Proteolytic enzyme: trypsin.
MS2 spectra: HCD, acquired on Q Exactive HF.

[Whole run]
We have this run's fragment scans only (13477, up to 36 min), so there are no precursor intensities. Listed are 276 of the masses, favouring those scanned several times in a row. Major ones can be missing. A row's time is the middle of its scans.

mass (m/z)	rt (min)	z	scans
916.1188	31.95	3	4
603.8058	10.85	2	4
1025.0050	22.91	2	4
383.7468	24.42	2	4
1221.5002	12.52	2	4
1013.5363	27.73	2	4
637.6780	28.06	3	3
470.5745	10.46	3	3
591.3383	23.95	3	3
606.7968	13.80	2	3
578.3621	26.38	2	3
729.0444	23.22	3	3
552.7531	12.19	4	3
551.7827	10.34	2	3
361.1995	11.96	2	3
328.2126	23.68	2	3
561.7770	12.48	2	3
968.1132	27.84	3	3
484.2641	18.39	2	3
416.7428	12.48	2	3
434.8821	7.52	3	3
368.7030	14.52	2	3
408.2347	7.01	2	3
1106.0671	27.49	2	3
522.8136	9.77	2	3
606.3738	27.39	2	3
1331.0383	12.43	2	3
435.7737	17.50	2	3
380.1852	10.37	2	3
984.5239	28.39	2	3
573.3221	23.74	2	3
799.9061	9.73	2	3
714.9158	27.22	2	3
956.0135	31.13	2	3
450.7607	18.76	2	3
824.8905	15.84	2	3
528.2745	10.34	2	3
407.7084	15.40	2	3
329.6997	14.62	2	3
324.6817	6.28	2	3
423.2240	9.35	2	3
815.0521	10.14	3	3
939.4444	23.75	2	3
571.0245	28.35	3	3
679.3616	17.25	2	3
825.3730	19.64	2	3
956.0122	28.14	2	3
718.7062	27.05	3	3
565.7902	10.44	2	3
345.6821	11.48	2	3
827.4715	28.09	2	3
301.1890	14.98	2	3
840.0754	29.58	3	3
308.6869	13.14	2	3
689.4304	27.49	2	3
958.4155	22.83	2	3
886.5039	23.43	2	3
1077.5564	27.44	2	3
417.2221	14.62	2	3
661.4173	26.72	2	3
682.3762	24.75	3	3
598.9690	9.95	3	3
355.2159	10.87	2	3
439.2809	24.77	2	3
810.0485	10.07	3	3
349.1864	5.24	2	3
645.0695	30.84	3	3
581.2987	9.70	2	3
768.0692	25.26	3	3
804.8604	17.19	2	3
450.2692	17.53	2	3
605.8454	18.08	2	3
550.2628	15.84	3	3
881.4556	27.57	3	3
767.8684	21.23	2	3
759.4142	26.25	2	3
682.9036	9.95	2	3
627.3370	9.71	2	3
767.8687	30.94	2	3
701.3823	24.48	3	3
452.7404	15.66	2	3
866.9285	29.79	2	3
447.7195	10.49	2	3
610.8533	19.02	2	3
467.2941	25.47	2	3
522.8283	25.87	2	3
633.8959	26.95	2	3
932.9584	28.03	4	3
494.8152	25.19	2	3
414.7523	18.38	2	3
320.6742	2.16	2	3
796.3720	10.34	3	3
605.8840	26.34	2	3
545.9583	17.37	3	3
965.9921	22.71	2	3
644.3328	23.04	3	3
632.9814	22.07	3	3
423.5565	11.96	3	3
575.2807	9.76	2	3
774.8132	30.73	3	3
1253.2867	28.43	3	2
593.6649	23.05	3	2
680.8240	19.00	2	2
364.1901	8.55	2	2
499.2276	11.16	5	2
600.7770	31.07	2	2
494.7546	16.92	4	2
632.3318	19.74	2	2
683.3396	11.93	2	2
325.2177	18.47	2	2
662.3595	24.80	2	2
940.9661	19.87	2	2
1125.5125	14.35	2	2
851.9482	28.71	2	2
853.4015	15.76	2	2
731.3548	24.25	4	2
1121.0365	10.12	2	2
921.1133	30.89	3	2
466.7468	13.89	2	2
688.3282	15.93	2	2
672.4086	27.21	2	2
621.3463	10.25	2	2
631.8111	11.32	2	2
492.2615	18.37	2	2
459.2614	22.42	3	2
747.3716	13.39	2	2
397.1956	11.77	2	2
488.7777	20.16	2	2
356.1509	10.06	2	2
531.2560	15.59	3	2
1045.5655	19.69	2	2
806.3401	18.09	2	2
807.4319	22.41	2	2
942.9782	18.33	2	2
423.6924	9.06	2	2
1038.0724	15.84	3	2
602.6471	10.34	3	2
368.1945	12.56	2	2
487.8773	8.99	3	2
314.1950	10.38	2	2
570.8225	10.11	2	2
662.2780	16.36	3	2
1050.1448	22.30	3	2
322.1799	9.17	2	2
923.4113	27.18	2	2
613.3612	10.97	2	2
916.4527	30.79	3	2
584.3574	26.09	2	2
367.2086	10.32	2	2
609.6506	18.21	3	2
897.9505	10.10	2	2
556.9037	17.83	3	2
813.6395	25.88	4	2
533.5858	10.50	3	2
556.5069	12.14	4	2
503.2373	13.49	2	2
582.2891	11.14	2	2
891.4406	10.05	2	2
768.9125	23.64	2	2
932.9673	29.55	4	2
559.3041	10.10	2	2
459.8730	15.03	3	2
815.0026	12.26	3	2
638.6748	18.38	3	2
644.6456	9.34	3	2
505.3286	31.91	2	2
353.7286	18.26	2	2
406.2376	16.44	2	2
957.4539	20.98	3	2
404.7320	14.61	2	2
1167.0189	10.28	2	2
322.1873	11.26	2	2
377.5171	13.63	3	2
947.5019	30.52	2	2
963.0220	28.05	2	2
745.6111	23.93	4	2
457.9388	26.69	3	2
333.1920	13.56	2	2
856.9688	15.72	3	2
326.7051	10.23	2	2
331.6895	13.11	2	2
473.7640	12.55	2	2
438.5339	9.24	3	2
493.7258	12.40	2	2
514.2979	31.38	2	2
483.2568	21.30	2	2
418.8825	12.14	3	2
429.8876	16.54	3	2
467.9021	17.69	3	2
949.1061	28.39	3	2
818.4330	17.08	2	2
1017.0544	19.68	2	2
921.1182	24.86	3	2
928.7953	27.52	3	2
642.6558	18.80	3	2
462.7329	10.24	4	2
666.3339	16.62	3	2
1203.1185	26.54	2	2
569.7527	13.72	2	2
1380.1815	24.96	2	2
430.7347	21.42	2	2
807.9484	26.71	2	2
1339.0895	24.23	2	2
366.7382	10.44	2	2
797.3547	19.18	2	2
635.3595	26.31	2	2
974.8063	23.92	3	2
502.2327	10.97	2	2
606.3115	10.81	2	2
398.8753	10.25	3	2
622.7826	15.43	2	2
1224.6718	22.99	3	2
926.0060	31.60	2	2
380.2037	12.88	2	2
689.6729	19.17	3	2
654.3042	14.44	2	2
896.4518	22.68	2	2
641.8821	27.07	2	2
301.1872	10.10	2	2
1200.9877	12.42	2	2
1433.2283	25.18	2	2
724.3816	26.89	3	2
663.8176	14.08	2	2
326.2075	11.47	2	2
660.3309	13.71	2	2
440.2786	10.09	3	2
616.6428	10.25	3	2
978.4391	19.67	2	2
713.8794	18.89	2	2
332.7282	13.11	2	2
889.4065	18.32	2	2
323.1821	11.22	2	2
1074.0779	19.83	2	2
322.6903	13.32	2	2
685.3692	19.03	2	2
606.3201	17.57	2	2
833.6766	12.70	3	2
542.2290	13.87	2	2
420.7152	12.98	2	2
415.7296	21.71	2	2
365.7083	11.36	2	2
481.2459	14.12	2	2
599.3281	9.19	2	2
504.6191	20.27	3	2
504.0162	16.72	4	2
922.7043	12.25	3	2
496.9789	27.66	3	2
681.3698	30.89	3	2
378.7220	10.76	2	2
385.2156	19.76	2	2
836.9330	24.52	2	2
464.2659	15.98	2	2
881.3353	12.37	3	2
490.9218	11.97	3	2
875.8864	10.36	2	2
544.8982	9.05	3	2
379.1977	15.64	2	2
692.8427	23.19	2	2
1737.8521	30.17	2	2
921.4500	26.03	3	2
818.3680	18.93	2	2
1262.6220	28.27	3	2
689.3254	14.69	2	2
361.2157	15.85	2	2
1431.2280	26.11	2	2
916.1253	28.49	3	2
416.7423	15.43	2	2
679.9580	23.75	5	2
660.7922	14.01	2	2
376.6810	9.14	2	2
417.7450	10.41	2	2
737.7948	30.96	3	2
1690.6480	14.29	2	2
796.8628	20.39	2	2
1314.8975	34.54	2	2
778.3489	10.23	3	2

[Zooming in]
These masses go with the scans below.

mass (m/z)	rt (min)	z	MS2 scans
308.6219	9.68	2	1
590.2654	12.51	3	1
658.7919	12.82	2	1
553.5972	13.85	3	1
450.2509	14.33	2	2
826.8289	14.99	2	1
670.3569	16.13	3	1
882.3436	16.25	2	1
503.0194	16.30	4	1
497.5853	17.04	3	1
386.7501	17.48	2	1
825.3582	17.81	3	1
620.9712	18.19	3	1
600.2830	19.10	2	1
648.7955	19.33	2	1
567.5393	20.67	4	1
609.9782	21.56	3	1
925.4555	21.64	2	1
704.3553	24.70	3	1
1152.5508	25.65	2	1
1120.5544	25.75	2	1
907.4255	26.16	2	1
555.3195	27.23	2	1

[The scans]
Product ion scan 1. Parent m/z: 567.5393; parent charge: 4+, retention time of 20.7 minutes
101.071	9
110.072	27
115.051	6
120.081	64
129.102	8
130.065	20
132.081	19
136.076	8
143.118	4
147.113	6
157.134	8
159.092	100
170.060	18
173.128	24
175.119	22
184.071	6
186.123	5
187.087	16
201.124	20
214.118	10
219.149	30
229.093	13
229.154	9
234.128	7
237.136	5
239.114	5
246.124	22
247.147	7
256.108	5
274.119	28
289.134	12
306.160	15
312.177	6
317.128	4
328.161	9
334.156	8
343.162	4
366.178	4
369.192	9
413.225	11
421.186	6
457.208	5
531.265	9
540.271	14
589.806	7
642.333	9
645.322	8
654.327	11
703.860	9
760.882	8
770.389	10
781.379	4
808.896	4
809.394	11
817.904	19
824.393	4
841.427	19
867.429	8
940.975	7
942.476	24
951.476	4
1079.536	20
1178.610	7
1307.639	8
Peaks accounted for: 175.119 (y_1), 312.177 (y_2), 413.225 (y_3), 642.333 (y_5), 770.389 (y_6), 841.427 (y_7), 942.476 (y_8), 1079.536 (y_9), 540.271 (y_9++), 1178.610 (y_10), 589.806 (y_10++), 1307.639 (y_11), 654.327 (y_11++), 703.860 (y_12++), 760.882 (y_13++), 817.904 (y_14++), 940.975 (y_16++), 201.124 (b_2), 531.265 (y_9-H2O++), 645.322 (y_11-H2O++), 808.896 (y_14-H2O++), 809.394 (y_14-NH3++), 369.192 (b_3-H2O), 173.128 (a_2), 186.123 (internal-VN-CO), 214.118 (internal-VN), 219.149 (internal-FV-CO), 229.093 (internal-NN), 237.136 (internal-VH), 239.114 (internal-HT), 246.124 (internal-SW-CO), 247.147 (internal-FV), 256.108 (internal-SW-H2O), 274.119 (internal-SW), 306.160 (internal-WF-CO), 328.161 (internal-VNN), 334.156 (internal-WF), 343.162 (internal-NVE), 366.178 (internal-EVH), 421.186 (internal-SWF), 457.208 (internal-NNVE), 101.071 (imm Q), 110.072 (imm H), 120.081 (imm F), 159.092 (imm W)
Hits:
1) ISWFVNNVEVHTAQTQTHR (99%)

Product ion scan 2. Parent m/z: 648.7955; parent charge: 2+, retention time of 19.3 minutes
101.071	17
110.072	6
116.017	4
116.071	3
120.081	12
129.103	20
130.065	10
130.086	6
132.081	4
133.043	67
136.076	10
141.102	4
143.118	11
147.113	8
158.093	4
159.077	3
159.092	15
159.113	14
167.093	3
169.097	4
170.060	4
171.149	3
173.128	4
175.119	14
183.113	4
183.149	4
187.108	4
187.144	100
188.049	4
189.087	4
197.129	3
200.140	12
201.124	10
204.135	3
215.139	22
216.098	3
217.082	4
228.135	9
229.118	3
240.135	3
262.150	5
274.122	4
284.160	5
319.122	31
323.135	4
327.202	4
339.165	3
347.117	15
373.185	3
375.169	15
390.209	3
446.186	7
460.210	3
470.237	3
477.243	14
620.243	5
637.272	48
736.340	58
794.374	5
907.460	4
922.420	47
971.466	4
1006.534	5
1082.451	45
Peaks accounted for: 175.119 (y_1), 262.150 (y_2), 390.209 (y_3), 477.243 (y_4), 637.272 (y_5), 736.340 (y_6), 922.420 (y_7), 1082.451 (y_8), 215.139 (b_2), 375.169 (b_3), 158.093 (y_1-NH3), 373.185 (y_3-NH3), 620.243 (y_5-NH3), 197.129 (b_2-H2O), 187.144 (a_2), 216.098 (internal-SQ), 274.122 (internal-LC(+57.02)), 319.122 (internal-C(+57.02)W-CO), 347.117 (internal-C(+57.02)W), 446.186 (internal-C(+57.02)WV), 101.071 (imm Q), 133.043 (imm C(cam)), 159.092 (imm W)
Hits:
1) TLC(+57.02)WVC(+57.02)SQSR (99%)

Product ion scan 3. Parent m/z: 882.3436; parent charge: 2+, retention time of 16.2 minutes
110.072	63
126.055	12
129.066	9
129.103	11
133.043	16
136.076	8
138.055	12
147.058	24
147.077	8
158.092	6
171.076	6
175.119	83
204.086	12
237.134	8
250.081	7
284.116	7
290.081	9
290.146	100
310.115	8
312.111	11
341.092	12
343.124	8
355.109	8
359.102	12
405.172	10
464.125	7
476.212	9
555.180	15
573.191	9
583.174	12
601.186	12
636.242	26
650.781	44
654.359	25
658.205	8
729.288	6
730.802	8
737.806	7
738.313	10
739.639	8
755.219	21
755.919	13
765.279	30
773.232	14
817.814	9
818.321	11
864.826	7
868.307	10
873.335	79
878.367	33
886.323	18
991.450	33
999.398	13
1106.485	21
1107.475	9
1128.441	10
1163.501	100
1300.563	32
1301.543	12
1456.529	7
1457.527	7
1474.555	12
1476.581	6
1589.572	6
Peaks accounted for: 175.119 (y_1), 290.146 (y_2), 405.172 (y_3), 476.212 (y_4), 636.242 (y_5), 765.279 (y_6), 878.367 (y_7), 991.450 (y_8), 1106.485 (y_9), 1163.501 (y_10), 1300.563 (y_11), 650.781 (y_11++), 730.802 (y_12++), 464.125 (b_3), 601.186 (b_4), 658.205 (b_5), 773.232 (b_6), 886.323 (b_7), 999.398 (b_8), 1128.441 (b_9), 1474.555 (b_12), 1589.572 (b_13), 158.092 (y_1-NH3), 583.174 (b_4-H2O), 755.219 (b_6-H2O), 868.307 (b_7-H2O), 1456.529 (b_12-H2O), 573.191 (a_4), 873.335 (p-H2O++), 290.081 (internal-EC(+57.02)), 310.115 (internal-HGD), 110.072 (imm H), 133.043 (imm C(cam)), 1457.527 (b_12-H2O 13C)
Hits:
1) E(+14.02)C(+57.02)C(+57.02)HGDLLEC(+57.02)ADDR (90%)

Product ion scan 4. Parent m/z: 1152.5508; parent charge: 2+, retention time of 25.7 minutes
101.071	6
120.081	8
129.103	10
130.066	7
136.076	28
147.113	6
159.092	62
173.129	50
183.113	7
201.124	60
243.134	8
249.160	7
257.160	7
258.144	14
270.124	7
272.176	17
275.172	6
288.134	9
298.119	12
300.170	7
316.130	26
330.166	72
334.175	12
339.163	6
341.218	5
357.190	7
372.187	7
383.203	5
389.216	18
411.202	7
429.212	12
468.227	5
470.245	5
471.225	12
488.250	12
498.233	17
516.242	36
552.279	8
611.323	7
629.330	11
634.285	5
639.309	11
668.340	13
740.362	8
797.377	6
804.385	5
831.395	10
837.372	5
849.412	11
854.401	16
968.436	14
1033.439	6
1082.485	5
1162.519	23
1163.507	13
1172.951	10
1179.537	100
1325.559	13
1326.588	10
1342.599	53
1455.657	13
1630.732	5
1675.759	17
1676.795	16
Peaks accounted for: 147.113 (y_1), 275.172 (y_2), 389.216 (y_3), 552.279 (y_4), 639.309 (y_5), 740.362 (y_6), 797.377 (y_7), 854.401 (y_8), 968.436 (y_9), 1082.485 (y_10), 1179.537 (y_11), 1342.599 (y_12), 1675.759 (y_15), 201.124 (b_2), 330.166 (b_3), 516.242 (b_4), 629.330 (b_5), 849.412 (b_7), 129.103 (y_1-H2O), 257.160 (y_2-H2O), 258.144 (y_2-NH3), 372.187 (y_3-NH3), 837.372 (y_8-NH3), 1162.519 (y_11-NH3), 183.113 (b_2-H2O), 498.233 (b_4-H2O), 611.323 (b_5-H2O), 668.340 (b_6-H2O), 831.395 (b_7-H2O), 173.129 (a_2), 488.250 (a_4), 243.134 (internal-LE), 272.176 (internal-WI-CO), 288.134 (internal-EW-CO), 298.119 (internal-EW-H2O), 300.170 (internal-WI), 316.130 (internal-EW), 334.175 (internal-IGY), 357.190 (internal-WIG), 411.202 (internal-LEW-H2O), 429.212 (internal-LEW), 101.071 (imm Q), 136.076 (imm Y), 159.092 (imm W)
Hits:
1) SLEWIGYIYPNNGGTSYNQK (75%)

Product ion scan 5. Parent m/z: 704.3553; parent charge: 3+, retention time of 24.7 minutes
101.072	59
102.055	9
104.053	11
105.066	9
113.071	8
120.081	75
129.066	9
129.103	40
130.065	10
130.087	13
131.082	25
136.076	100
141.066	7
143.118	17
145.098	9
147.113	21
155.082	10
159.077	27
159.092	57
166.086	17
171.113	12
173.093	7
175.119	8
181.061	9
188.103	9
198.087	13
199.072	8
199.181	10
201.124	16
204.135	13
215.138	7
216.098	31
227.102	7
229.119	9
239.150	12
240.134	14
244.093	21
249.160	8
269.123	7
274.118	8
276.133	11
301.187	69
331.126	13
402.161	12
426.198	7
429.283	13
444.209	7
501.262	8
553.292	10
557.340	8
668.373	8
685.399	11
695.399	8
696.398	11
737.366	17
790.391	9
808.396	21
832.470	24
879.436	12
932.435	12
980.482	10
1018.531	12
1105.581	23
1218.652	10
Peaks accounted for: 147.113 (y_1), 204.135 (y_2), 301.187 (y_3), 429.283 (y_4), 557.340 (y_5), 685.399 (y_6), 832.470 (y_7), 159.077 (b_2), 402.161 (b_4), 129.103 (y_1-H2O), 130.087 (y_1-NH3), 668.373 (y_6-NH3), 501.262 (y_8-NH3++), 790.391 (y_13-NH3++), 141.066 (b_2-H2O), 269.123 (b_3-H2O), 131.082 (a_2), 155.082 (internal-PG), 188.103 (internal-SQ-CO), 198.087 (internal-SQ-H2O), 201.124 (internal-DI-CO), 215.138 (internal-LT), 216.098 (internal-SQ), 229.119 (internal-DI), 244.093 (internal-QD), 276.133 (internal-FQ), 331.126 (internal-SQD), 444.209 (internal-SQDI), 101.072 (imm Q), 120.081 (imm F), 136.076 (imm Y), 159.092 (imm W)
Hits:
1) ASQDINSYLTWFQQKPGK (99%)

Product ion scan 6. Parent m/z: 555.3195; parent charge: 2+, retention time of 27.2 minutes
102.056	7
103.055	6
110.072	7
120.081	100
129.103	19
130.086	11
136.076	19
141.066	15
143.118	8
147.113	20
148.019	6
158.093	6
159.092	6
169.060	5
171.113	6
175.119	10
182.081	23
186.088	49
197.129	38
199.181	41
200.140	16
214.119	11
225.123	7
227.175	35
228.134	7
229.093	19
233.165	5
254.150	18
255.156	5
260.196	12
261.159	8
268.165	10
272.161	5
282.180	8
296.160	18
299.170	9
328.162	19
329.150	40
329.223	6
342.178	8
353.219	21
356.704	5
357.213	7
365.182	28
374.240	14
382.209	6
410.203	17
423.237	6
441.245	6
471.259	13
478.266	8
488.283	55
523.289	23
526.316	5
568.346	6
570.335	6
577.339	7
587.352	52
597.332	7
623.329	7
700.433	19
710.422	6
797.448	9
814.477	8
Peaks accounted for: 147.113 (y_1), 260.196 (y_2), 374.240 (y_3), 488.283 (y_4), 587.352 (y_5), 700.433 (y_6), 814.477 (y_7), 225.123 (b_2), 296.160 (b_3), 410.203 (b_4), 523.289 (b_5), 129.103 (y_1-H2O), 130.086 (y_1-NH3), 357.213 (y_3-NH3), 471.259 (y_4-NH3), 797.448 (y_7-NH3), 197.129 (a_2), 268.165 (a_3), 382.209 (a_4), 299.170 (internal-LAN), 328.162 (internal-VNN), 342.178 (internal-NNL), 441.245 (internal-NLVN)
Hits:
1) (-17.03)-QLANLVNNLK (99%)

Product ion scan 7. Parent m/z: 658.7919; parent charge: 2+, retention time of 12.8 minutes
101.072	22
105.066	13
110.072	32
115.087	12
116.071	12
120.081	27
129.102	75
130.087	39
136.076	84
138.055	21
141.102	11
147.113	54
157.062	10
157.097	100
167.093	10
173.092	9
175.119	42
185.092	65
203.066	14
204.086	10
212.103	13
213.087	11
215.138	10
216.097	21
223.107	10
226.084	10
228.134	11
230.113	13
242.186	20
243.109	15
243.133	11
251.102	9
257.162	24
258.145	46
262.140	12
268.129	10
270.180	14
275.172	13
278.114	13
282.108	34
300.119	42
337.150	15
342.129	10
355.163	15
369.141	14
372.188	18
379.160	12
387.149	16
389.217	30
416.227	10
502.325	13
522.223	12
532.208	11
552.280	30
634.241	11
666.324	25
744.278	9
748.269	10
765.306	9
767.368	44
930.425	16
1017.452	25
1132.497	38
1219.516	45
Peaks accounted for: 147.113 (y_1), 275.172 (y_2), 389.217 (y_3), 552.280 (y_4), 666.324 (y_5), 767.368 (y_6), 930.425 (y_7), 1017.452 (y_8), 1132.497 (y_9), 1219.516 (y_10), 185.092 (b_2), 300.119 (b_3), 387.149 (b_4), 765.306 (b_7), 129.102 (y_1-H2O), 130.087 (y_1-NH3), 257.162 (y_2-H2O), 258.145 (y_2-NH3), 372.188 (y_3-NH3), 282.108 (b_3-H2O), 369.141 (b_4-H2O), 532.208 (b_5-H2O), 748.269 (b_7-NH3), 157.097 (a_2), 203.066 (internal-SD), 216.097 (internal-TN), 223.107 (internal-SY-CO), 243.109 (internal-NQ), 251.102 (internal-SY), 278.114 (internal-NY), 379.160 (internal-YTN), 101.072 (imm Q), 136.076 (imm Y)
Hits:
1) PSDSYTNYNQK (99%)

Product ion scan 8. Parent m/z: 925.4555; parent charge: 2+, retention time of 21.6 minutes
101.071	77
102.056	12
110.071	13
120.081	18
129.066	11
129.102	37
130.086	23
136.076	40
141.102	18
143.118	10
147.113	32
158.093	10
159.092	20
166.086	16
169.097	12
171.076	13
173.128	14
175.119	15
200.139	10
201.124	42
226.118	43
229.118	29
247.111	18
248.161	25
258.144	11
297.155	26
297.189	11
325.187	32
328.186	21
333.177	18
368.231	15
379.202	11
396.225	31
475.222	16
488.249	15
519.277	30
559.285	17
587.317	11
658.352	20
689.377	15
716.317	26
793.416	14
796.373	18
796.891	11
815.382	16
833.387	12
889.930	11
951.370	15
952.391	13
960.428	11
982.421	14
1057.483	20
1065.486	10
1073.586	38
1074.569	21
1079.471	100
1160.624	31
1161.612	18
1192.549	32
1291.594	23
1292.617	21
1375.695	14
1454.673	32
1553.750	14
Peaks accounted for: 147.113 (y_1), 248.161 (y_2), 379.202 (y_3), 982.421 (y_8), 1079.471 (y_9), 1192.549 (y_10), 1454.673 (y_12), 1553.750 (y_13), 889.930 (y_15++), 169.097 (b_2), 297.155 (b_3), 396.225 (b_4), 559.285 (b_5), 658.352 (b_6), 129.102 (y_1-H2O), 130.086 (y_1-NH3), 141.102 (a_2), 368.231 (a_4), 325.187 (internal-PQV), 488.249 (internal-PQVY), 587.317 (internal-PQVYV), 101.071 (imm Q), 102.056 (imm E), 136.076 (imm Y)
Hits:
1) APQVYVLPPPEEEMTK and a sodium ion in place of a proton (+21.982 Da), position not fixed by the fragments (90%)

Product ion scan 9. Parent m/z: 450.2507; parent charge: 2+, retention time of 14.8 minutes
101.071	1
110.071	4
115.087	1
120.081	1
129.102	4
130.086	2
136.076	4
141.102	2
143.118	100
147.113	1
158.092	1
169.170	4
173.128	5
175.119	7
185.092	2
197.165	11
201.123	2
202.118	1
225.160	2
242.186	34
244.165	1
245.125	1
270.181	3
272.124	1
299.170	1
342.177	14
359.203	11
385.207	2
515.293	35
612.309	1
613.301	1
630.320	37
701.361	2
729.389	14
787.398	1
Peaks accounted for: 175.119 (y_1), 359.203 (y_3), 515.293 (y_5), 630.320 (y_6), 729.389 (y_7), 270.181 (b_2), 385.207 (b_3), 158.092 (y_1-NH3), 245.125 (y_2-NH3), 342.177 (y_3-NH3), 612.309 (y_6-H2O), 143.118 (a_1), 242.186 (a_2), 185.092 (internal-PS), 272.124 (internal-VDG)
Hits:
1) (+57.02)-LVDGVPSR (85%)

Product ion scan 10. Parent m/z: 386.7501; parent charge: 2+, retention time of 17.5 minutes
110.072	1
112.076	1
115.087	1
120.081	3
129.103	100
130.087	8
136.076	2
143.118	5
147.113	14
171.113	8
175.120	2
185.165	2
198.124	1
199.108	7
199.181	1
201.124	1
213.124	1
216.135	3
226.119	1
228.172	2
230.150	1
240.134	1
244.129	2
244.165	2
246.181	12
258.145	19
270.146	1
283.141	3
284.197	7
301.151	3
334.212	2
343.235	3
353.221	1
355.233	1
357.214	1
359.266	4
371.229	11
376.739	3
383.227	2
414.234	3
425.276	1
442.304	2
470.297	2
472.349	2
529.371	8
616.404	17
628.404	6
Peaks accounted for: 147.113 (y_1), 246.181 (y_2), 359.266 (y_3), 472.349 (y_4), 529.371 (y_5), 616.404 (y_6), 244.129 (b_2), 301.151 (b_3), 414.234 (b_4), 130.087 (y_1-NH3), 228.172 (y_2-H2O), 226.119 (b_2-H2O), 283.141 (b_3-H2O), 129.103 (a_1), 216.135 (a_2), 143.118 (internal-GI-CO), 171.113 (internal-GI), 240.134 (internal-SGI-H2O), 258.145 (internal-SGI), 284.197 (internal-GIL), 371.229 (internal-SGIL)
Hits:
1) (+57.02)-VSGILVK (90%)

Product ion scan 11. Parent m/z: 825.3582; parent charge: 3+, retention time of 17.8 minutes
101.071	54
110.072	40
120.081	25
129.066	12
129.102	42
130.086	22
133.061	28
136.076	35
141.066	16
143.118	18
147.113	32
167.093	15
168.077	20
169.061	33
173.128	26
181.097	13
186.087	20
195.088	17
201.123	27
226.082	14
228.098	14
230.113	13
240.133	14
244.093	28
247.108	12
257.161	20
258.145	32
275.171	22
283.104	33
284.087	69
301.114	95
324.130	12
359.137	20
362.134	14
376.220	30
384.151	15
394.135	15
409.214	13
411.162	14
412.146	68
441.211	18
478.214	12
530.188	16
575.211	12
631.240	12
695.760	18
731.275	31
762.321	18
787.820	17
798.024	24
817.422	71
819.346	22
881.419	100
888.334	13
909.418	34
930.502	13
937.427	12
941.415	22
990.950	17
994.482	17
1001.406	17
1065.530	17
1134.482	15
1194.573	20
Peaks accounted for: 762.321 (y_5), 1134.482 (y_9), 136.076 (imm Y)
Hits:
1) TAYMELSSLTNEDSAVYYC(+57.02)TR (60%)

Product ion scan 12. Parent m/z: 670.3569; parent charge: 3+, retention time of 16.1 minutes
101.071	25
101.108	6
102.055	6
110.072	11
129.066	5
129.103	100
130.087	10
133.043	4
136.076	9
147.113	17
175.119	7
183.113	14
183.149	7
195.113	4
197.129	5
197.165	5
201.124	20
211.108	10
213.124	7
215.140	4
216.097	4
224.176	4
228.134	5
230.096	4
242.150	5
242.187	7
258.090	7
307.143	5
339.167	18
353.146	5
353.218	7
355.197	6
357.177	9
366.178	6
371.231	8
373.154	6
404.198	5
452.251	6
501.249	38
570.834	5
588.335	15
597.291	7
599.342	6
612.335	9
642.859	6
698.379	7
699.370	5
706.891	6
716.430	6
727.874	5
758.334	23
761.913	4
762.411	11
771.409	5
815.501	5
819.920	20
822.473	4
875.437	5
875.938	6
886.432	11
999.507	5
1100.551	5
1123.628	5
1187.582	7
Peaks accounted for: 147.113 (y_1), 307.143 (y_2), 404.198 (y_3), 501.249 (y_4), 758.334 (y_6), 886.432 (y_7), 999.507 (y_8), 1100.551 (y_9), 1187.582 (y_10), 699.370 (y_12++), 727.874 (y_13++), 771.409 (y_14++), 819.920 (y_15++), 242.187 (b_2), 371.231 (b_3), 612.335 (b_6), 355.197 (b_7++), 822.473 (b_8), 1123.628 (b_11), 129.103 (y_1-H2O), 130.087 (y_1-NH3), 875.437 (y_16-H2O++), 875.938 (y_16-NH3++), 224.176 (b_2-H2O), 353.218 (b_3-H2O), 101.108 (a_1), 339.167 (internal-PSGP), 452.251 (internal-PSGPI), 102.055 (imm E), 133.043 (imm C(cam))
Hits:
1) KLEPSGPISTIKPC(+57.02)PPC(+57.02)K (75%)

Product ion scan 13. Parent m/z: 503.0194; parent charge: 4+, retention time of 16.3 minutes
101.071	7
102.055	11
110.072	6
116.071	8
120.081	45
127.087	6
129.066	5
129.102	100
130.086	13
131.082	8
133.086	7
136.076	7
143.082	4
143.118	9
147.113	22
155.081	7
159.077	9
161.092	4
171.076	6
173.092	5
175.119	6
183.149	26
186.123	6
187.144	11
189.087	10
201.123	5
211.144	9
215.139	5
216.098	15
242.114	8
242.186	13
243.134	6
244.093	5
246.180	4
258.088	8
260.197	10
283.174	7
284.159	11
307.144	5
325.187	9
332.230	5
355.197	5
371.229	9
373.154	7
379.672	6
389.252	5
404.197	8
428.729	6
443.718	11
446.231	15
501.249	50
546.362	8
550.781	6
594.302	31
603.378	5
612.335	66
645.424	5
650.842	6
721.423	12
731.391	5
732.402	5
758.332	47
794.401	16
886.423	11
Peaks accounted for: 147.113 (y_1), 307.144 (y_2), 404.197 (y_3), 501.249 (y_4), 758.332 (y_6), 379.672 (y_6++), 886.423 (y_7), 443.718 (y_7++), 550.781 (y_9++), 594.302 (y_10++), 650.842 (y_11++), 242.186 (b_2), 371.229 (b_3), 612.335 (b_6), 355.197 (b_7++), 129.102 (y_1-H2O), 130.086 (y_1-NH3), 242.114 (internal-PSG), 102.055 (imm E)
Hits:
1) KLEPSGPISTIKPC(+57.02)PPC(+57.02)K (75%)

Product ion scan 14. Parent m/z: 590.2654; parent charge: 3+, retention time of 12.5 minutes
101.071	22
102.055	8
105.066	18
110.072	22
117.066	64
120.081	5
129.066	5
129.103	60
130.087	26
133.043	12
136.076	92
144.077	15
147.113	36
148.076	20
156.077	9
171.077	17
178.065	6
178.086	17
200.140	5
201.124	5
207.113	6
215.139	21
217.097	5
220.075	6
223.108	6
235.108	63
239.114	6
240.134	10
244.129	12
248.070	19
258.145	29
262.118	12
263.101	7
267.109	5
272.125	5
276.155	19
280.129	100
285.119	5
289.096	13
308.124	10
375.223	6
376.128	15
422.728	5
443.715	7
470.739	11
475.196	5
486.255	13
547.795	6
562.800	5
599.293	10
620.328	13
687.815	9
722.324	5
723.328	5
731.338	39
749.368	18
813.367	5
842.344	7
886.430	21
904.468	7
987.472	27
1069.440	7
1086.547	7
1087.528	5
Peaks accounted for: 147.113 (y_1), 276.155 (y_2), 375.223 (y_3), 620.328 (y_6), 749.368 (y_7), 886.430 (y_8), 443.715 (y_8++), 987.472 (y_9), 1086.547 (y_10), 687.815 (y_12++), 731.338 (y_13++), 308.124 (b_2), 129.103 (y_1-H2O), 130.087 (y_1-NH3), 258.145 (y_2-H2O), 599.293 (y_11-NH3++), 722.324 (y_13-H2O++), 117.066 (a_1), 280.129 (a_2), 201.124 (internal-VT), 220.075 (internal-SC(+57.02)-CO), 239.114 (internal-TH), 248.070 (internal-SC(+57.02)), 267.109 (internal-HE), 289.096 (internal-C(+57.02)Q), 376.128 (internal-SC(+57.02)Q), 475.196 (internal-SC(+57.02)QV), 101.071 (imm Q), 102.055 (imm E), 110.072 (imm H), 133.043 (imm C(cam)), 136.076 (imm Y)
Hits:
1) (+57.02)-SYSC(+57.02)QVTHEGSTVEK (65%)

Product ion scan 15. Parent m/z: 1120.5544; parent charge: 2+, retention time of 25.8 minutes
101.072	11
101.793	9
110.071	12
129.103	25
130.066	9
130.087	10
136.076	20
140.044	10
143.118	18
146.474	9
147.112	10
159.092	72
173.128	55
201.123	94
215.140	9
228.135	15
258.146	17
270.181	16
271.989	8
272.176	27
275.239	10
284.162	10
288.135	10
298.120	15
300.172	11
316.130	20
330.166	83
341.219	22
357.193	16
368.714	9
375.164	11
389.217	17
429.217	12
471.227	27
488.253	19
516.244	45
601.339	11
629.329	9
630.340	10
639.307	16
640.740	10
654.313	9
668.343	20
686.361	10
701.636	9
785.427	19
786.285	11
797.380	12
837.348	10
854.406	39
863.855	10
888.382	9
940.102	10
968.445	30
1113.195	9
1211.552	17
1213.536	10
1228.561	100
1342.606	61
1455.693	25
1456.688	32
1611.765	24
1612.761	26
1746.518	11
Peaks accounted for: 147.112 (y_1), 389.217 (y_3), 639.307 (y_5), 797.380 (y_7), 854.406 (y_8), 968.445 (y_9), 1228.561 (y_11), 1342.606 (y_12), 1455.693 (y_13), 1611.765 (y_15), 201.123 (b_2), 330.166 (b_3), 516.244 (b_4), 629.329 (b_5), 686.361 (b_6), 785.427 (b_7), 129.103 (y_1-H2O), 130.087 (y_1-NH3), 258.146 (y_2-NH3), 1211.552 (y_11-NH3), 668.343 (b_6-H2O), 173.128 (a_2), 488.253 (a_4), 601.339 (a_5), 228.135 (internal-IN), 270.181 (internal-IGV), 272.176 (internal-WI-CO), 288.135 (internal-EW-CO), 298.120 (internal-EW-H2O), 300.172 (internal-WI), 316.130 (internal-EW), 357.193 (internal-WIG), 375.164 (internal-NPY), 429.217 (internal-LEW), 101.072 (imm Q), 136.076 (imm Y), 159.092 (imm W), 1456.688 (y_13 13C), 1612.761 (y_15 13C)
Hits:
1) SLEWIGVINPYNGGTSYNQK (99%)

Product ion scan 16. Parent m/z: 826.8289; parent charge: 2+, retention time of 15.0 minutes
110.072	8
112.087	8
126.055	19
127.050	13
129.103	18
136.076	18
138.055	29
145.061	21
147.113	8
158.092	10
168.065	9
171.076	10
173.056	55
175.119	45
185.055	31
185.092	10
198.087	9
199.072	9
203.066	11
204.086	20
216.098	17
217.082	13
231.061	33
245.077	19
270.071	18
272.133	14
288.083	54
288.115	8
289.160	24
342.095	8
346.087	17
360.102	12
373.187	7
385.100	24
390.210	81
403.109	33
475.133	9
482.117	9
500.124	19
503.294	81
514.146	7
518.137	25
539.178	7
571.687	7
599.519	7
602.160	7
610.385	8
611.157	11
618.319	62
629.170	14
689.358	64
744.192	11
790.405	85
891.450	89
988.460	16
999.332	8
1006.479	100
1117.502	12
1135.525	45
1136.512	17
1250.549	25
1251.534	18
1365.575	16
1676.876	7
Peaks accounted for: 175.119 (y_1), 289.160 (y_2), 390.210 (y_3), 503.294 (y_4), 618.319 (y_5), 689.358 (y_6), 790.405 (y_7), 891.450 (y_8), 1006.479 (y_9), 1135.525 (y_10), 1250.549 (y_11), 1365.575 (y_12), 173.056 (b_2), 288.083 (b_3), 403.109 (b_4), 518.137 (b_5), 158.092 (y_1-NH3), 272.133 (y_2-NH3), 373.187 (y_3-NH3), 1117.502 (y_10-H2O), 270.071 (b_3-H2O), 385.100 (b_4-H2O), 500.124 (b_5-H2O), 629.170 (b_6-H2O), 744.192 (b_7-H2O), 145.061 (a_2), 198.087 (internal-TN-H2O), 199.072 (internal-DT-H2O), 203.066 (internal-DD-CO), 216.098 (internal-TN), 217.082 (internal-DT), 231.061 (internal-DD), 245.077 (internal-DE), 342.095 (internal-DDE-H2O), 346.087 (internal-DDD), 360.102 (internal-DDE), 475.133 (internal-DDDE), 112.087 (imm R-NH3)
Hits:
1) DGDDDEDTTADITNR (99%)

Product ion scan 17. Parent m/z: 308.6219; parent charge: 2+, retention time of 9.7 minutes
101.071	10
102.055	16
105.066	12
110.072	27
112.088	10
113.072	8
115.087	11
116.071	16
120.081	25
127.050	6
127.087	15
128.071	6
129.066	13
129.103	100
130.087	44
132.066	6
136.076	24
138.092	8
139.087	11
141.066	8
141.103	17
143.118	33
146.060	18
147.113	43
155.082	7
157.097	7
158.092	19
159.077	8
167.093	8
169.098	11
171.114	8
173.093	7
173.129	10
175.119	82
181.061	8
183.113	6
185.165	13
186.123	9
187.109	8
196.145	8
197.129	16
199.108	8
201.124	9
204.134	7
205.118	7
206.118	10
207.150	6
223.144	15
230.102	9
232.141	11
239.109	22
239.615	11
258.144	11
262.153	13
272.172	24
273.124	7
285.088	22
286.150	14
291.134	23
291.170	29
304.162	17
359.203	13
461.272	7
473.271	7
Peaks accounted for: none made
Hits: not identified

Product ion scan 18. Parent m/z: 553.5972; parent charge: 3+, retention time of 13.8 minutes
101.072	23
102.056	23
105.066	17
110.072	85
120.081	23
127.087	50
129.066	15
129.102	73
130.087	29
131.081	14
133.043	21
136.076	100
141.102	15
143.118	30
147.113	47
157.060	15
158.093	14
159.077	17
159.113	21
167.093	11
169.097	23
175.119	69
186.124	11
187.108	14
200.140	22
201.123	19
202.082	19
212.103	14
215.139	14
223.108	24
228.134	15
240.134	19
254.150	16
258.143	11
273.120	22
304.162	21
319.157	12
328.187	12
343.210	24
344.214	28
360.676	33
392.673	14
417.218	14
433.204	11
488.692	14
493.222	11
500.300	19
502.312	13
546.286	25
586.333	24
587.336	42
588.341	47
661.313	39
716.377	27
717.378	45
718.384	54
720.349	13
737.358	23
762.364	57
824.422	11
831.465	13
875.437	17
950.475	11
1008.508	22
Peaks accounted for: 175.119 (y_1), 304.162 (y_2), 433.204 (y_3), 546.286 (y_4), 661.313 (y_5), 762.364 (y_6), 875.437 (y_7), 319.157 (b_5++), 392.673 (b_6++), 158.093 (y_1-NH3), 102.056 (imm E), 110.072 (imm H)
Hits:
1) NKH(+57.02)EAM(+15.99)ITDLEER (35%)
2) NKHE(+57.02)AM(+15.99)ITDLEER (15%)
3) NK(+57.02)HEAM(+15.99)ITDLEER (10%)
4) (+57.02)-NKHEAM(+15.99)ITDLEER (10%)
Localization is not certain.

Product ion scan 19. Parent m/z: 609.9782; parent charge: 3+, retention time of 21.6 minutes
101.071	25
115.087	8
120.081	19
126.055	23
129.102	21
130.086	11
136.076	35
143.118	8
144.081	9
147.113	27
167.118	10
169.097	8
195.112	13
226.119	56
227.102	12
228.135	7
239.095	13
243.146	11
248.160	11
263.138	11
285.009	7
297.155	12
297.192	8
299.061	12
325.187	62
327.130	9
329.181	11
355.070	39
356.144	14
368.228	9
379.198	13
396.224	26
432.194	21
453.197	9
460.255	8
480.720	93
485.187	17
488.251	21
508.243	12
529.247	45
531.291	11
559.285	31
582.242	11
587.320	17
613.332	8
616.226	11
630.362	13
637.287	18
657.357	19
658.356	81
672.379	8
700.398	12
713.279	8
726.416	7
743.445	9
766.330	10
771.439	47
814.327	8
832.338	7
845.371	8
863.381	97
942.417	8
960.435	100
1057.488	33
Against scan 8, this peptide measures about 21.98 Da lighter. Recurring here: that scan's b_2, b_3, b_4, b_5, b_6, y_1, y_2 and y_3. Moved by the same mass: scan 8's y_8 to 960.435, y_9 to 1057.488.
Peaks accounted for: 147.113 (y_1), 248.160 (y_2), 379.198 (y_3), 508.243 (y_4), 637.287 (y_5), 766.330 (y_6), 863.381 (y_7), 432.194 (y_7++), 960.435 (y_8), 480.720 (y_8++), 1057.488 (y_9), 529.247 (y_9++), 169.097 (b_2), 297.155 (b_3), 396.224 (b_4), 559.285 (b_5), 658.356 (b_6), 771.439 (b_7), 129.102 (y_1-H2O), 130.086 (y_1-NH3), 845.371 (y_7-H2O), 942.417 (y_8-H2O), 368.228 (a_4), 531.291 (a_5), 630.362 (a_6), 743.445 (a_7), 167.118 (internal-PP-CO), 195.112 (internal-PP), 226.119 (internal-PQ), 227.102 (internal-PE), 228.135 (internal-QV), 263.138 (internal-VY), 325.187 (internal-PQV), 356.144 (internal-PEE), 453.197 (internal-PPEE), 485.187 (internal-PEEE), 488.251 (internal-PQVY), 582.242 (internal-PPEEE), 587.320 (internal-PQVYV), 616.226 (internal-PEEEM), 700.398 (internal-PQVYVL), 713.279 (internal-PPEEEM), 101.071 (imm Q), 136.076 (imm Y)
Hits:
1) APQVYVLPPPEEEMTK (99%)

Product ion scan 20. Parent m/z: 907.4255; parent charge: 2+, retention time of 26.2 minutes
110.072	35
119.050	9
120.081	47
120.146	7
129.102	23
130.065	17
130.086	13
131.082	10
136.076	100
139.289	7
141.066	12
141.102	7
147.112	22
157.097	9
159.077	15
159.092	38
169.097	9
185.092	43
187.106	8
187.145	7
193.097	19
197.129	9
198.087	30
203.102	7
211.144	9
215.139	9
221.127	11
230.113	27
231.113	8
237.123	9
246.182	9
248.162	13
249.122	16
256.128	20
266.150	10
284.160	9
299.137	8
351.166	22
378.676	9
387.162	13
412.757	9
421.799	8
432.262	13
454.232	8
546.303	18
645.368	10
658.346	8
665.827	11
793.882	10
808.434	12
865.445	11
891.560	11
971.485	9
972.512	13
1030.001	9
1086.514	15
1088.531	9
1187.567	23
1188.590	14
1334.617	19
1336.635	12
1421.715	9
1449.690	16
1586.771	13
Peaks accounted for: 147.112 (y_1), 246.182 (y_2), 432.262 (y_3), 546.303 (y_4), 645.368 (y_5), 808.434 (y_6), 971.485 (y_7), 1086.514 (y_8), 1187.567 (y_9), 1334.617 (y_10), 159.077 (b_2), 129.102 (y_1-H2O), 130.086 (y_1-NH3), 141.066 (b_2-H2O), 198.087 (b_3-H2O), 131.082 (a_2), 221.127 (internal-TF-CO), 231.113 (internal-TF-H2O), 249.122 (internal-TF), 120.081 (imm F), 136.076 (imm Y), 159.092 (imm W)
Hits:
1) ASGYTFTDYYVNWVK (75%)

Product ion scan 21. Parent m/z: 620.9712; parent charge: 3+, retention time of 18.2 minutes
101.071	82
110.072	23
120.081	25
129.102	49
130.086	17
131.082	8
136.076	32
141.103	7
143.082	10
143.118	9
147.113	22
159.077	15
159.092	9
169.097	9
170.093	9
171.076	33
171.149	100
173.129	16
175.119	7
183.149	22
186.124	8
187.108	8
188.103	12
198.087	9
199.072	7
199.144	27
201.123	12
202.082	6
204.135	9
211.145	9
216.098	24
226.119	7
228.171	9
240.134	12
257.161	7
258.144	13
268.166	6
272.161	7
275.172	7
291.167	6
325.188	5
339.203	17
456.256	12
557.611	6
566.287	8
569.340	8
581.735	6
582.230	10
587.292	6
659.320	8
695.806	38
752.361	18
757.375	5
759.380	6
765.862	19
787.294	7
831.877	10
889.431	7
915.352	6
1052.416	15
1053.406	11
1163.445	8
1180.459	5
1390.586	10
Peaks accounted for: 147.113 (y_1), 275.172 (y_2), 566.287 (y_4), 889.431 (y_6), 659.320 (y_10++), 759.380 (y_12++), 216.098 (b_2), 129.102 (y_1-H2O), 130.086 (y_1-NH3), 257.161 (y_2-H2O), 258.144 (y_2-NH3), 198.087 (b_2-H2O), 101.071 (a_1), 188.103 (a_2), 110.072 (imm H), 136.076 (imm Y), 159.092 (imm W)
Hits:
1) (+57.02)-ASQSISNNLHWYQQK (70%)

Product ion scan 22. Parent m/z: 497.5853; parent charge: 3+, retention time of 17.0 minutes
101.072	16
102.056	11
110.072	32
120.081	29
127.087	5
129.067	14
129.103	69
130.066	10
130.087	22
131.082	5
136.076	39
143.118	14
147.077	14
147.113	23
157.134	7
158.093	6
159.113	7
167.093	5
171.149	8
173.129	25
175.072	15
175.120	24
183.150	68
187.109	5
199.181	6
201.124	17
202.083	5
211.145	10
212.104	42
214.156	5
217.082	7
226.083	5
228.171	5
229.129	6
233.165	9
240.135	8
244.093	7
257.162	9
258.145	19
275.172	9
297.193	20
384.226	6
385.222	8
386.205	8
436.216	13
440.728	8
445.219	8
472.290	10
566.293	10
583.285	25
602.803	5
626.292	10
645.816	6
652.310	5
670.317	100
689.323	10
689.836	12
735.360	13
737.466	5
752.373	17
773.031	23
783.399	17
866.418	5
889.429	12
Peaks accounted for: 147.113 (y_1), 275.172 (y_2), 566.293 (y_4), 752.373 (y_5), 889.429 (y_6), 445.219 (y_6++), 645.816 (y_10++), 689.323 (y_11++), 201.124 (b_2), 129.103 (y_1-H2O), 130.087 (y_1-NH3), 257.162 (y_2-H2O), 258.145 (y_2-NH3), 385.222 (y_3-H2O), 386.205 (y_3-NH3), 173.129 (a_2), 101.072 (imm Q), 110.072 (imm H), 136.076 (imm Y)
Hits:
1) ISSSNLHWYQQK (99%)

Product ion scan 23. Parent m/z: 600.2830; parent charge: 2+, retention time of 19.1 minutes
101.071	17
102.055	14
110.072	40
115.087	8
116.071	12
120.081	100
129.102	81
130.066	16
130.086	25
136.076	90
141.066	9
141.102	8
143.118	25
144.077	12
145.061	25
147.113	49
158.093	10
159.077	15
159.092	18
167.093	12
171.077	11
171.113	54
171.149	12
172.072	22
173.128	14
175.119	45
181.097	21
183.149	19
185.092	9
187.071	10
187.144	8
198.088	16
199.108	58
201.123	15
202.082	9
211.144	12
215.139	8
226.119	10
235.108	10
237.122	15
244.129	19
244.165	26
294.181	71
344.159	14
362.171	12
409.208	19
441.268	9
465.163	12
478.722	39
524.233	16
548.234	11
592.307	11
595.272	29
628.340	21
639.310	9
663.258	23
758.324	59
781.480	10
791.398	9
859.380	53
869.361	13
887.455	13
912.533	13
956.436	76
Peaks accounted for: 147.113 (y_1), 294.181 (y_2), 409.208 (y_3), 524.233 (y_4), 595.272 (y_5), 859.380 (y_7), 956.436 (y_8), 478.722 (y_8++), 145.061 (b_2), 244.129 (b_3), 129.102 (y_1-H2O), 130.086 (y_1-NH3), 226.119 (b_3-H2O), 159.077 (internal-AD-CO), 171.113 (internal-PT-CO), 181.097 (internal-PT-H2O), 187.071 (internal-AD), 199.108 (internal-PT), 235.108 (internal-YA), 344.159 (internal-PTY-H2O), 362.171 (internal-PTY), 465.163 (internal-YADD), 548.234 (internal-PTYAD), 663.258 (internal-PTYADD), 120.081 (imm F), 136.076 (imm Y)
Hits:
1) SGVPTYADDFK (99%)

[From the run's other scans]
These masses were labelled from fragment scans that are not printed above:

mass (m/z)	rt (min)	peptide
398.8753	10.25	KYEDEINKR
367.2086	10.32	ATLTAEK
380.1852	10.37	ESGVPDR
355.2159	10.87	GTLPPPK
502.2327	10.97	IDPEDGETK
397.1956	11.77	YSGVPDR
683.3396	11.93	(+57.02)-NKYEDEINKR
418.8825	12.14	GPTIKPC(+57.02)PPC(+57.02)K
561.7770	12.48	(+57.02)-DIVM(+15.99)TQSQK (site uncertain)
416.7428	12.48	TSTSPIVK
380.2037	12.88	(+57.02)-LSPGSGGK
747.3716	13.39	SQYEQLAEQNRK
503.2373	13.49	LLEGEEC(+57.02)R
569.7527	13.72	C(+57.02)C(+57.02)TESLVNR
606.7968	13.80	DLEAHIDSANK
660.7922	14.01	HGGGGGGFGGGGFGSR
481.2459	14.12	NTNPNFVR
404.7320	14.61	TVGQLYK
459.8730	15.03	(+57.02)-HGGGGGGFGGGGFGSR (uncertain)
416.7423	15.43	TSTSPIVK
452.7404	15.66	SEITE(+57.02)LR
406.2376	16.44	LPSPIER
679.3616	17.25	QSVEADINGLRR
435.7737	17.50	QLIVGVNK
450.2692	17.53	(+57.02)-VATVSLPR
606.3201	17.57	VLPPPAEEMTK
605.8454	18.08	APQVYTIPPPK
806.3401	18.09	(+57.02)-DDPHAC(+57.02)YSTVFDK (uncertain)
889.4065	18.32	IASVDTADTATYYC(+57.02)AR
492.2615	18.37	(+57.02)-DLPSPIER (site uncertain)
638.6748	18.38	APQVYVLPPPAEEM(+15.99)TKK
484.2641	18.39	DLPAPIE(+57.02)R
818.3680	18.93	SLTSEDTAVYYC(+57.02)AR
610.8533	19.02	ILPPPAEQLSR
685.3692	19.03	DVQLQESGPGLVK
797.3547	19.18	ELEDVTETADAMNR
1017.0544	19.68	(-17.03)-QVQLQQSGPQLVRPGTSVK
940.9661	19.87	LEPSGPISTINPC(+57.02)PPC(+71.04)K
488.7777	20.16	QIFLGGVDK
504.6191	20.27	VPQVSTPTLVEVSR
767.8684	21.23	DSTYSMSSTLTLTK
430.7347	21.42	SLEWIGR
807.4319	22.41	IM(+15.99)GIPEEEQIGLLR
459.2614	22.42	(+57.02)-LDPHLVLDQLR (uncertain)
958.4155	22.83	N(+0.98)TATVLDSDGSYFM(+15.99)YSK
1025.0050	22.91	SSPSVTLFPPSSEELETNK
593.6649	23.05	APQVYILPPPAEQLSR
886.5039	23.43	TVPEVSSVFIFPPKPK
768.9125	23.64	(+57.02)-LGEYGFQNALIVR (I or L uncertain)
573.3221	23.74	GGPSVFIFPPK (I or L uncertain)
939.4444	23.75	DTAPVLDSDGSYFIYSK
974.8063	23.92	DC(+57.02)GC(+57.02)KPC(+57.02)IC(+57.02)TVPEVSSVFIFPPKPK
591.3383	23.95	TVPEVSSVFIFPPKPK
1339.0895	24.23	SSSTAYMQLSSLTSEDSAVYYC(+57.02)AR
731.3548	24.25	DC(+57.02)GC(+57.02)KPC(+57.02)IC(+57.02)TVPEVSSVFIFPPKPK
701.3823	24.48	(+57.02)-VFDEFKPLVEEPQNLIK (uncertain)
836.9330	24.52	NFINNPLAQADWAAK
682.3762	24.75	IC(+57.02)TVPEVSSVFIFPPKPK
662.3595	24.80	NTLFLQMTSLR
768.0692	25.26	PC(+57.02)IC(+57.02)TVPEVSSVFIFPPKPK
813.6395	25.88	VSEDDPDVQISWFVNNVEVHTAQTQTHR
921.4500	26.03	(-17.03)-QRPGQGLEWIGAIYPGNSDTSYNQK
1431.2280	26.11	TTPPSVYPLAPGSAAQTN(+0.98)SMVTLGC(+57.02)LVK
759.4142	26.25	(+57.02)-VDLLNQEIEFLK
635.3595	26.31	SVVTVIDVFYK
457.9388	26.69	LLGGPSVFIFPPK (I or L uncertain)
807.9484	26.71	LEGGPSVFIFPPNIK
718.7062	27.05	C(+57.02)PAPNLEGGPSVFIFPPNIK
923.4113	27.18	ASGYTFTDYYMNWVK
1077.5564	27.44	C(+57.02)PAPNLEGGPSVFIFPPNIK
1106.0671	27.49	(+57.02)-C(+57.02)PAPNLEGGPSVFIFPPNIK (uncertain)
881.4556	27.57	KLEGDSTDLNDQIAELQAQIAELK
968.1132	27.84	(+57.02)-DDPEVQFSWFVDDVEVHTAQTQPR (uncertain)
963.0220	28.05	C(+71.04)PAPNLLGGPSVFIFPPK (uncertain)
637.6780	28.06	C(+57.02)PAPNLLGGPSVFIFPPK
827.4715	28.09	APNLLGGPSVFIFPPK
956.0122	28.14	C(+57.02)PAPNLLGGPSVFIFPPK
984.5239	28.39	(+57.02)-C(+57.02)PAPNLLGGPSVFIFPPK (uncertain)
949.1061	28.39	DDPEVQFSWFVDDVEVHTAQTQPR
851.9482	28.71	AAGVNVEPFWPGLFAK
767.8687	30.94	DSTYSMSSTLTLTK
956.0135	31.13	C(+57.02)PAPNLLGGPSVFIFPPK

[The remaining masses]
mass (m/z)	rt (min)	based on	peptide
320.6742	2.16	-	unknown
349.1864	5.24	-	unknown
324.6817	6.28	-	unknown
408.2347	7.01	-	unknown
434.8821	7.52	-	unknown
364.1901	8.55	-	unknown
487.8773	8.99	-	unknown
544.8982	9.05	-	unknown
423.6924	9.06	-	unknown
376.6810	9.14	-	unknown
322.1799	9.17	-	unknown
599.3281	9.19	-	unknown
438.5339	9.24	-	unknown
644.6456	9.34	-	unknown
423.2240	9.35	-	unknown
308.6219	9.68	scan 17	unknown
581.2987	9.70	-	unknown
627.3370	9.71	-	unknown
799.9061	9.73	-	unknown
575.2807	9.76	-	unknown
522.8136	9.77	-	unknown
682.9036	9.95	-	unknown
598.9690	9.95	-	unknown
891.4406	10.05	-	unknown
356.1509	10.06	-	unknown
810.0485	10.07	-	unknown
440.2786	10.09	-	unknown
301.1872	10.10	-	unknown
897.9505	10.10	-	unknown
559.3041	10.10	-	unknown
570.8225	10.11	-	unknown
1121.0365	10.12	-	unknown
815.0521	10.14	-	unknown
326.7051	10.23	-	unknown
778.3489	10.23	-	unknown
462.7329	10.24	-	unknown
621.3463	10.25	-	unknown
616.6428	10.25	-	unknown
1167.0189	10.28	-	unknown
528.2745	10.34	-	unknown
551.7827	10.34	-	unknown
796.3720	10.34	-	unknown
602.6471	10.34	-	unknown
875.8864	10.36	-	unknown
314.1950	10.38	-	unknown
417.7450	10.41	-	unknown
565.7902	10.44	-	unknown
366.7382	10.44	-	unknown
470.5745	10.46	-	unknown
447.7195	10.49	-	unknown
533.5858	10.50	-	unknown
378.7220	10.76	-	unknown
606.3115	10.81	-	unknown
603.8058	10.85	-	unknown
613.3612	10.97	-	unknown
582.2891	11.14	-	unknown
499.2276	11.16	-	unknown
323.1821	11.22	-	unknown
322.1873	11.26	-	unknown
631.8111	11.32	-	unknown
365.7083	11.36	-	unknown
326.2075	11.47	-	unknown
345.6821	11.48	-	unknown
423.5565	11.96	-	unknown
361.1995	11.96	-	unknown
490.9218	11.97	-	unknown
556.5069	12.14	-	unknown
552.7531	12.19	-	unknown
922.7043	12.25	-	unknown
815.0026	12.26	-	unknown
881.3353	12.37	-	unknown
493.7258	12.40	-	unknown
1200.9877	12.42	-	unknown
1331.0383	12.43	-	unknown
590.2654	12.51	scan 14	(+57.02)-SYSC(+57.02)QVTHEGSTVEK (uncertain)
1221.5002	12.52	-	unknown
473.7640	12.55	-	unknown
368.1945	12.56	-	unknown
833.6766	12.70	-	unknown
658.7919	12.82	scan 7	PSDSYTNYNQK
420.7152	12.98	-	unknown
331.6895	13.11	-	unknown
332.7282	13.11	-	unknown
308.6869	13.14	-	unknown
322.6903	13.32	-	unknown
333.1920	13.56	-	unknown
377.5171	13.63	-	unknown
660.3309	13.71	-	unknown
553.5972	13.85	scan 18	NKH(+57.02)EAM(+15.99)ITDLEER (only a guess)
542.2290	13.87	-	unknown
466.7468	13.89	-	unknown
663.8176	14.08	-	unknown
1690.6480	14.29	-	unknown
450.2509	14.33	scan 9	(+57.02)-LVDGVPSR
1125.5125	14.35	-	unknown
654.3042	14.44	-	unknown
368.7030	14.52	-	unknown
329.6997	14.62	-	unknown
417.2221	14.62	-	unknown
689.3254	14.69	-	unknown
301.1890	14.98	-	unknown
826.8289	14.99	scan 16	DGDDDEDTTADITNR
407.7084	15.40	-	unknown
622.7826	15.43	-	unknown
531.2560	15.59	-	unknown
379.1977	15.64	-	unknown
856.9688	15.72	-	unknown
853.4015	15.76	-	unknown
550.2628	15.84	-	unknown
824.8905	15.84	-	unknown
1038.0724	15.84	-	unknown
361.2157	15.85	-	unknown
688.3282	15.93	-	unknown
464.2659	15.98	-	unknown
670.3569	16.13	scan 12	KLEPSGPISTIKPC(+57.02)PPC(+57.02)K (uncertain)
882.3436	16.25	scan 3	E(+14.02)C(+57.02)C(+57.02)HGDLLEC(+57.02)ADDR
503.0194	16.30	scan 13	KLEPSGPISTIKPC(+57.02)PPC(+57.02)K (uncertain)
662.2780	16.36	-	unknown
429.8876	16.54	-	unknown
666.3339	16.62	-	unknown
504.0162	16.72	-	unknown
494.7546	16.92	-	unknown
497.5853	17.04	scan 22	ISSSNLHWYQQK
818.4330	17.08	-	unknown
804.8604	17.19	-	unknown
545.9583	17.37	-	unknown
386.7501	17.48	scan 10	(+57.02)-VSGILVK
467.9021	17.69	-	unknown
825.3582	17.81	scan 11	TAYMELSSLTNEDSAVYYC(+57.02)TR (uncertain)
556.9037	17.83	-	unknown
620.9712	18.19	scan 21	(+57.02)-ASQSISNNLHWYQQK (uncertain)
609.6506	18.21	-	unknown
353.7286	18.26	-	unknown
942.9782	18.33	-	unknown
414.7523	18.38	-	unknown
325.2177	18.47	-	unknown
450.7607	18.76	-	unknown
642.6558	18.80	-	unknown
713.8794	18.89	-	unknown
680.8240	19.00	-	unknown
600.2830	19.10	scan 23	SGVPTYADDFK
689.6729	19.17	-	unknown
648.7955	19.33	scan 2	TLC(+57.02)WVC(+57.02)SQSR
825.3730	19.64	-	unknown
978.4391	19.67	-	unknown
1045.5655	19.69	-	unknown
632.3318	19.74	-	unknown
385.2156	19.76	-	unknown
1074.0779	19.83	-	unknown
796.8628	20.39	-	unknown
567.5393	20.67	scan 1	ISWFVNNVEVHTAQTQTHR
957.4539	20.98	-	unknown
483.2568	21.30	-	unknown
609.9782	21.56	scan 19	APQVYVLPPPEEEMTK
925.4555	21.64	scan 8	APQVYVLPPPEEEMTK with a sodium ion in place of a proton (+21.982 Da); the site is not settled
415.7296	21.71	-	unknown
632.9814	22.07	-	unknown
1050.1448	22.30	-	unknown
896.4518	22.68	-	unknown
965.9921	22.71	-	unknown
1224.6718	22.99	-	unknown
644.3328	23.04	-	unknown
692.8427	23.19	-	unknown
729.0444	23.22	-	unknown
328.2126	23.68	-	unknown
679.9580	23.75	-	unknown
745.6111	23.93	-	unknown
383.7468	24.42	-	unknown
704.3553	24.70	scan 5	ASQDINSYLTWFQQKPGK
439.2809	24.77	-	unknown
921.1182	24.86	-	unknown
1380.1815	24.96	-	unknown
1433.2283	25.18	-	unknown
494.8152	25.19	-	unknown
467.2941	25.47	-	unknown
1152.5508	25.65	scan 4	SLEWIGYIYPNNGGTSYNQK (uncertain)
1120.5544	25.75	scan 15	SLEWIGVINPYNGGTSYNQK
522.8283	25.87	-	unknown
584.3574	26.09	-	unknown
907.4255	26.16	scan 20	ASGYTFTDYYVNWVK (uncertain)
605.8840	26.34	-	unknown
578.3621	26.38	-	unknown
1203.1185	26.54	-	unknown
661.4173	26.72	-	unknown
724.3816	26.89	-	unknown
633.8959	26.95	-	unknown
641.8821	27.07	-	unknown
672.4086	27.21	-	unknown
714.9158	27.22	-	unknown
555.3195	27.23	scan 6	(-17.03)-QLANLVNNLK
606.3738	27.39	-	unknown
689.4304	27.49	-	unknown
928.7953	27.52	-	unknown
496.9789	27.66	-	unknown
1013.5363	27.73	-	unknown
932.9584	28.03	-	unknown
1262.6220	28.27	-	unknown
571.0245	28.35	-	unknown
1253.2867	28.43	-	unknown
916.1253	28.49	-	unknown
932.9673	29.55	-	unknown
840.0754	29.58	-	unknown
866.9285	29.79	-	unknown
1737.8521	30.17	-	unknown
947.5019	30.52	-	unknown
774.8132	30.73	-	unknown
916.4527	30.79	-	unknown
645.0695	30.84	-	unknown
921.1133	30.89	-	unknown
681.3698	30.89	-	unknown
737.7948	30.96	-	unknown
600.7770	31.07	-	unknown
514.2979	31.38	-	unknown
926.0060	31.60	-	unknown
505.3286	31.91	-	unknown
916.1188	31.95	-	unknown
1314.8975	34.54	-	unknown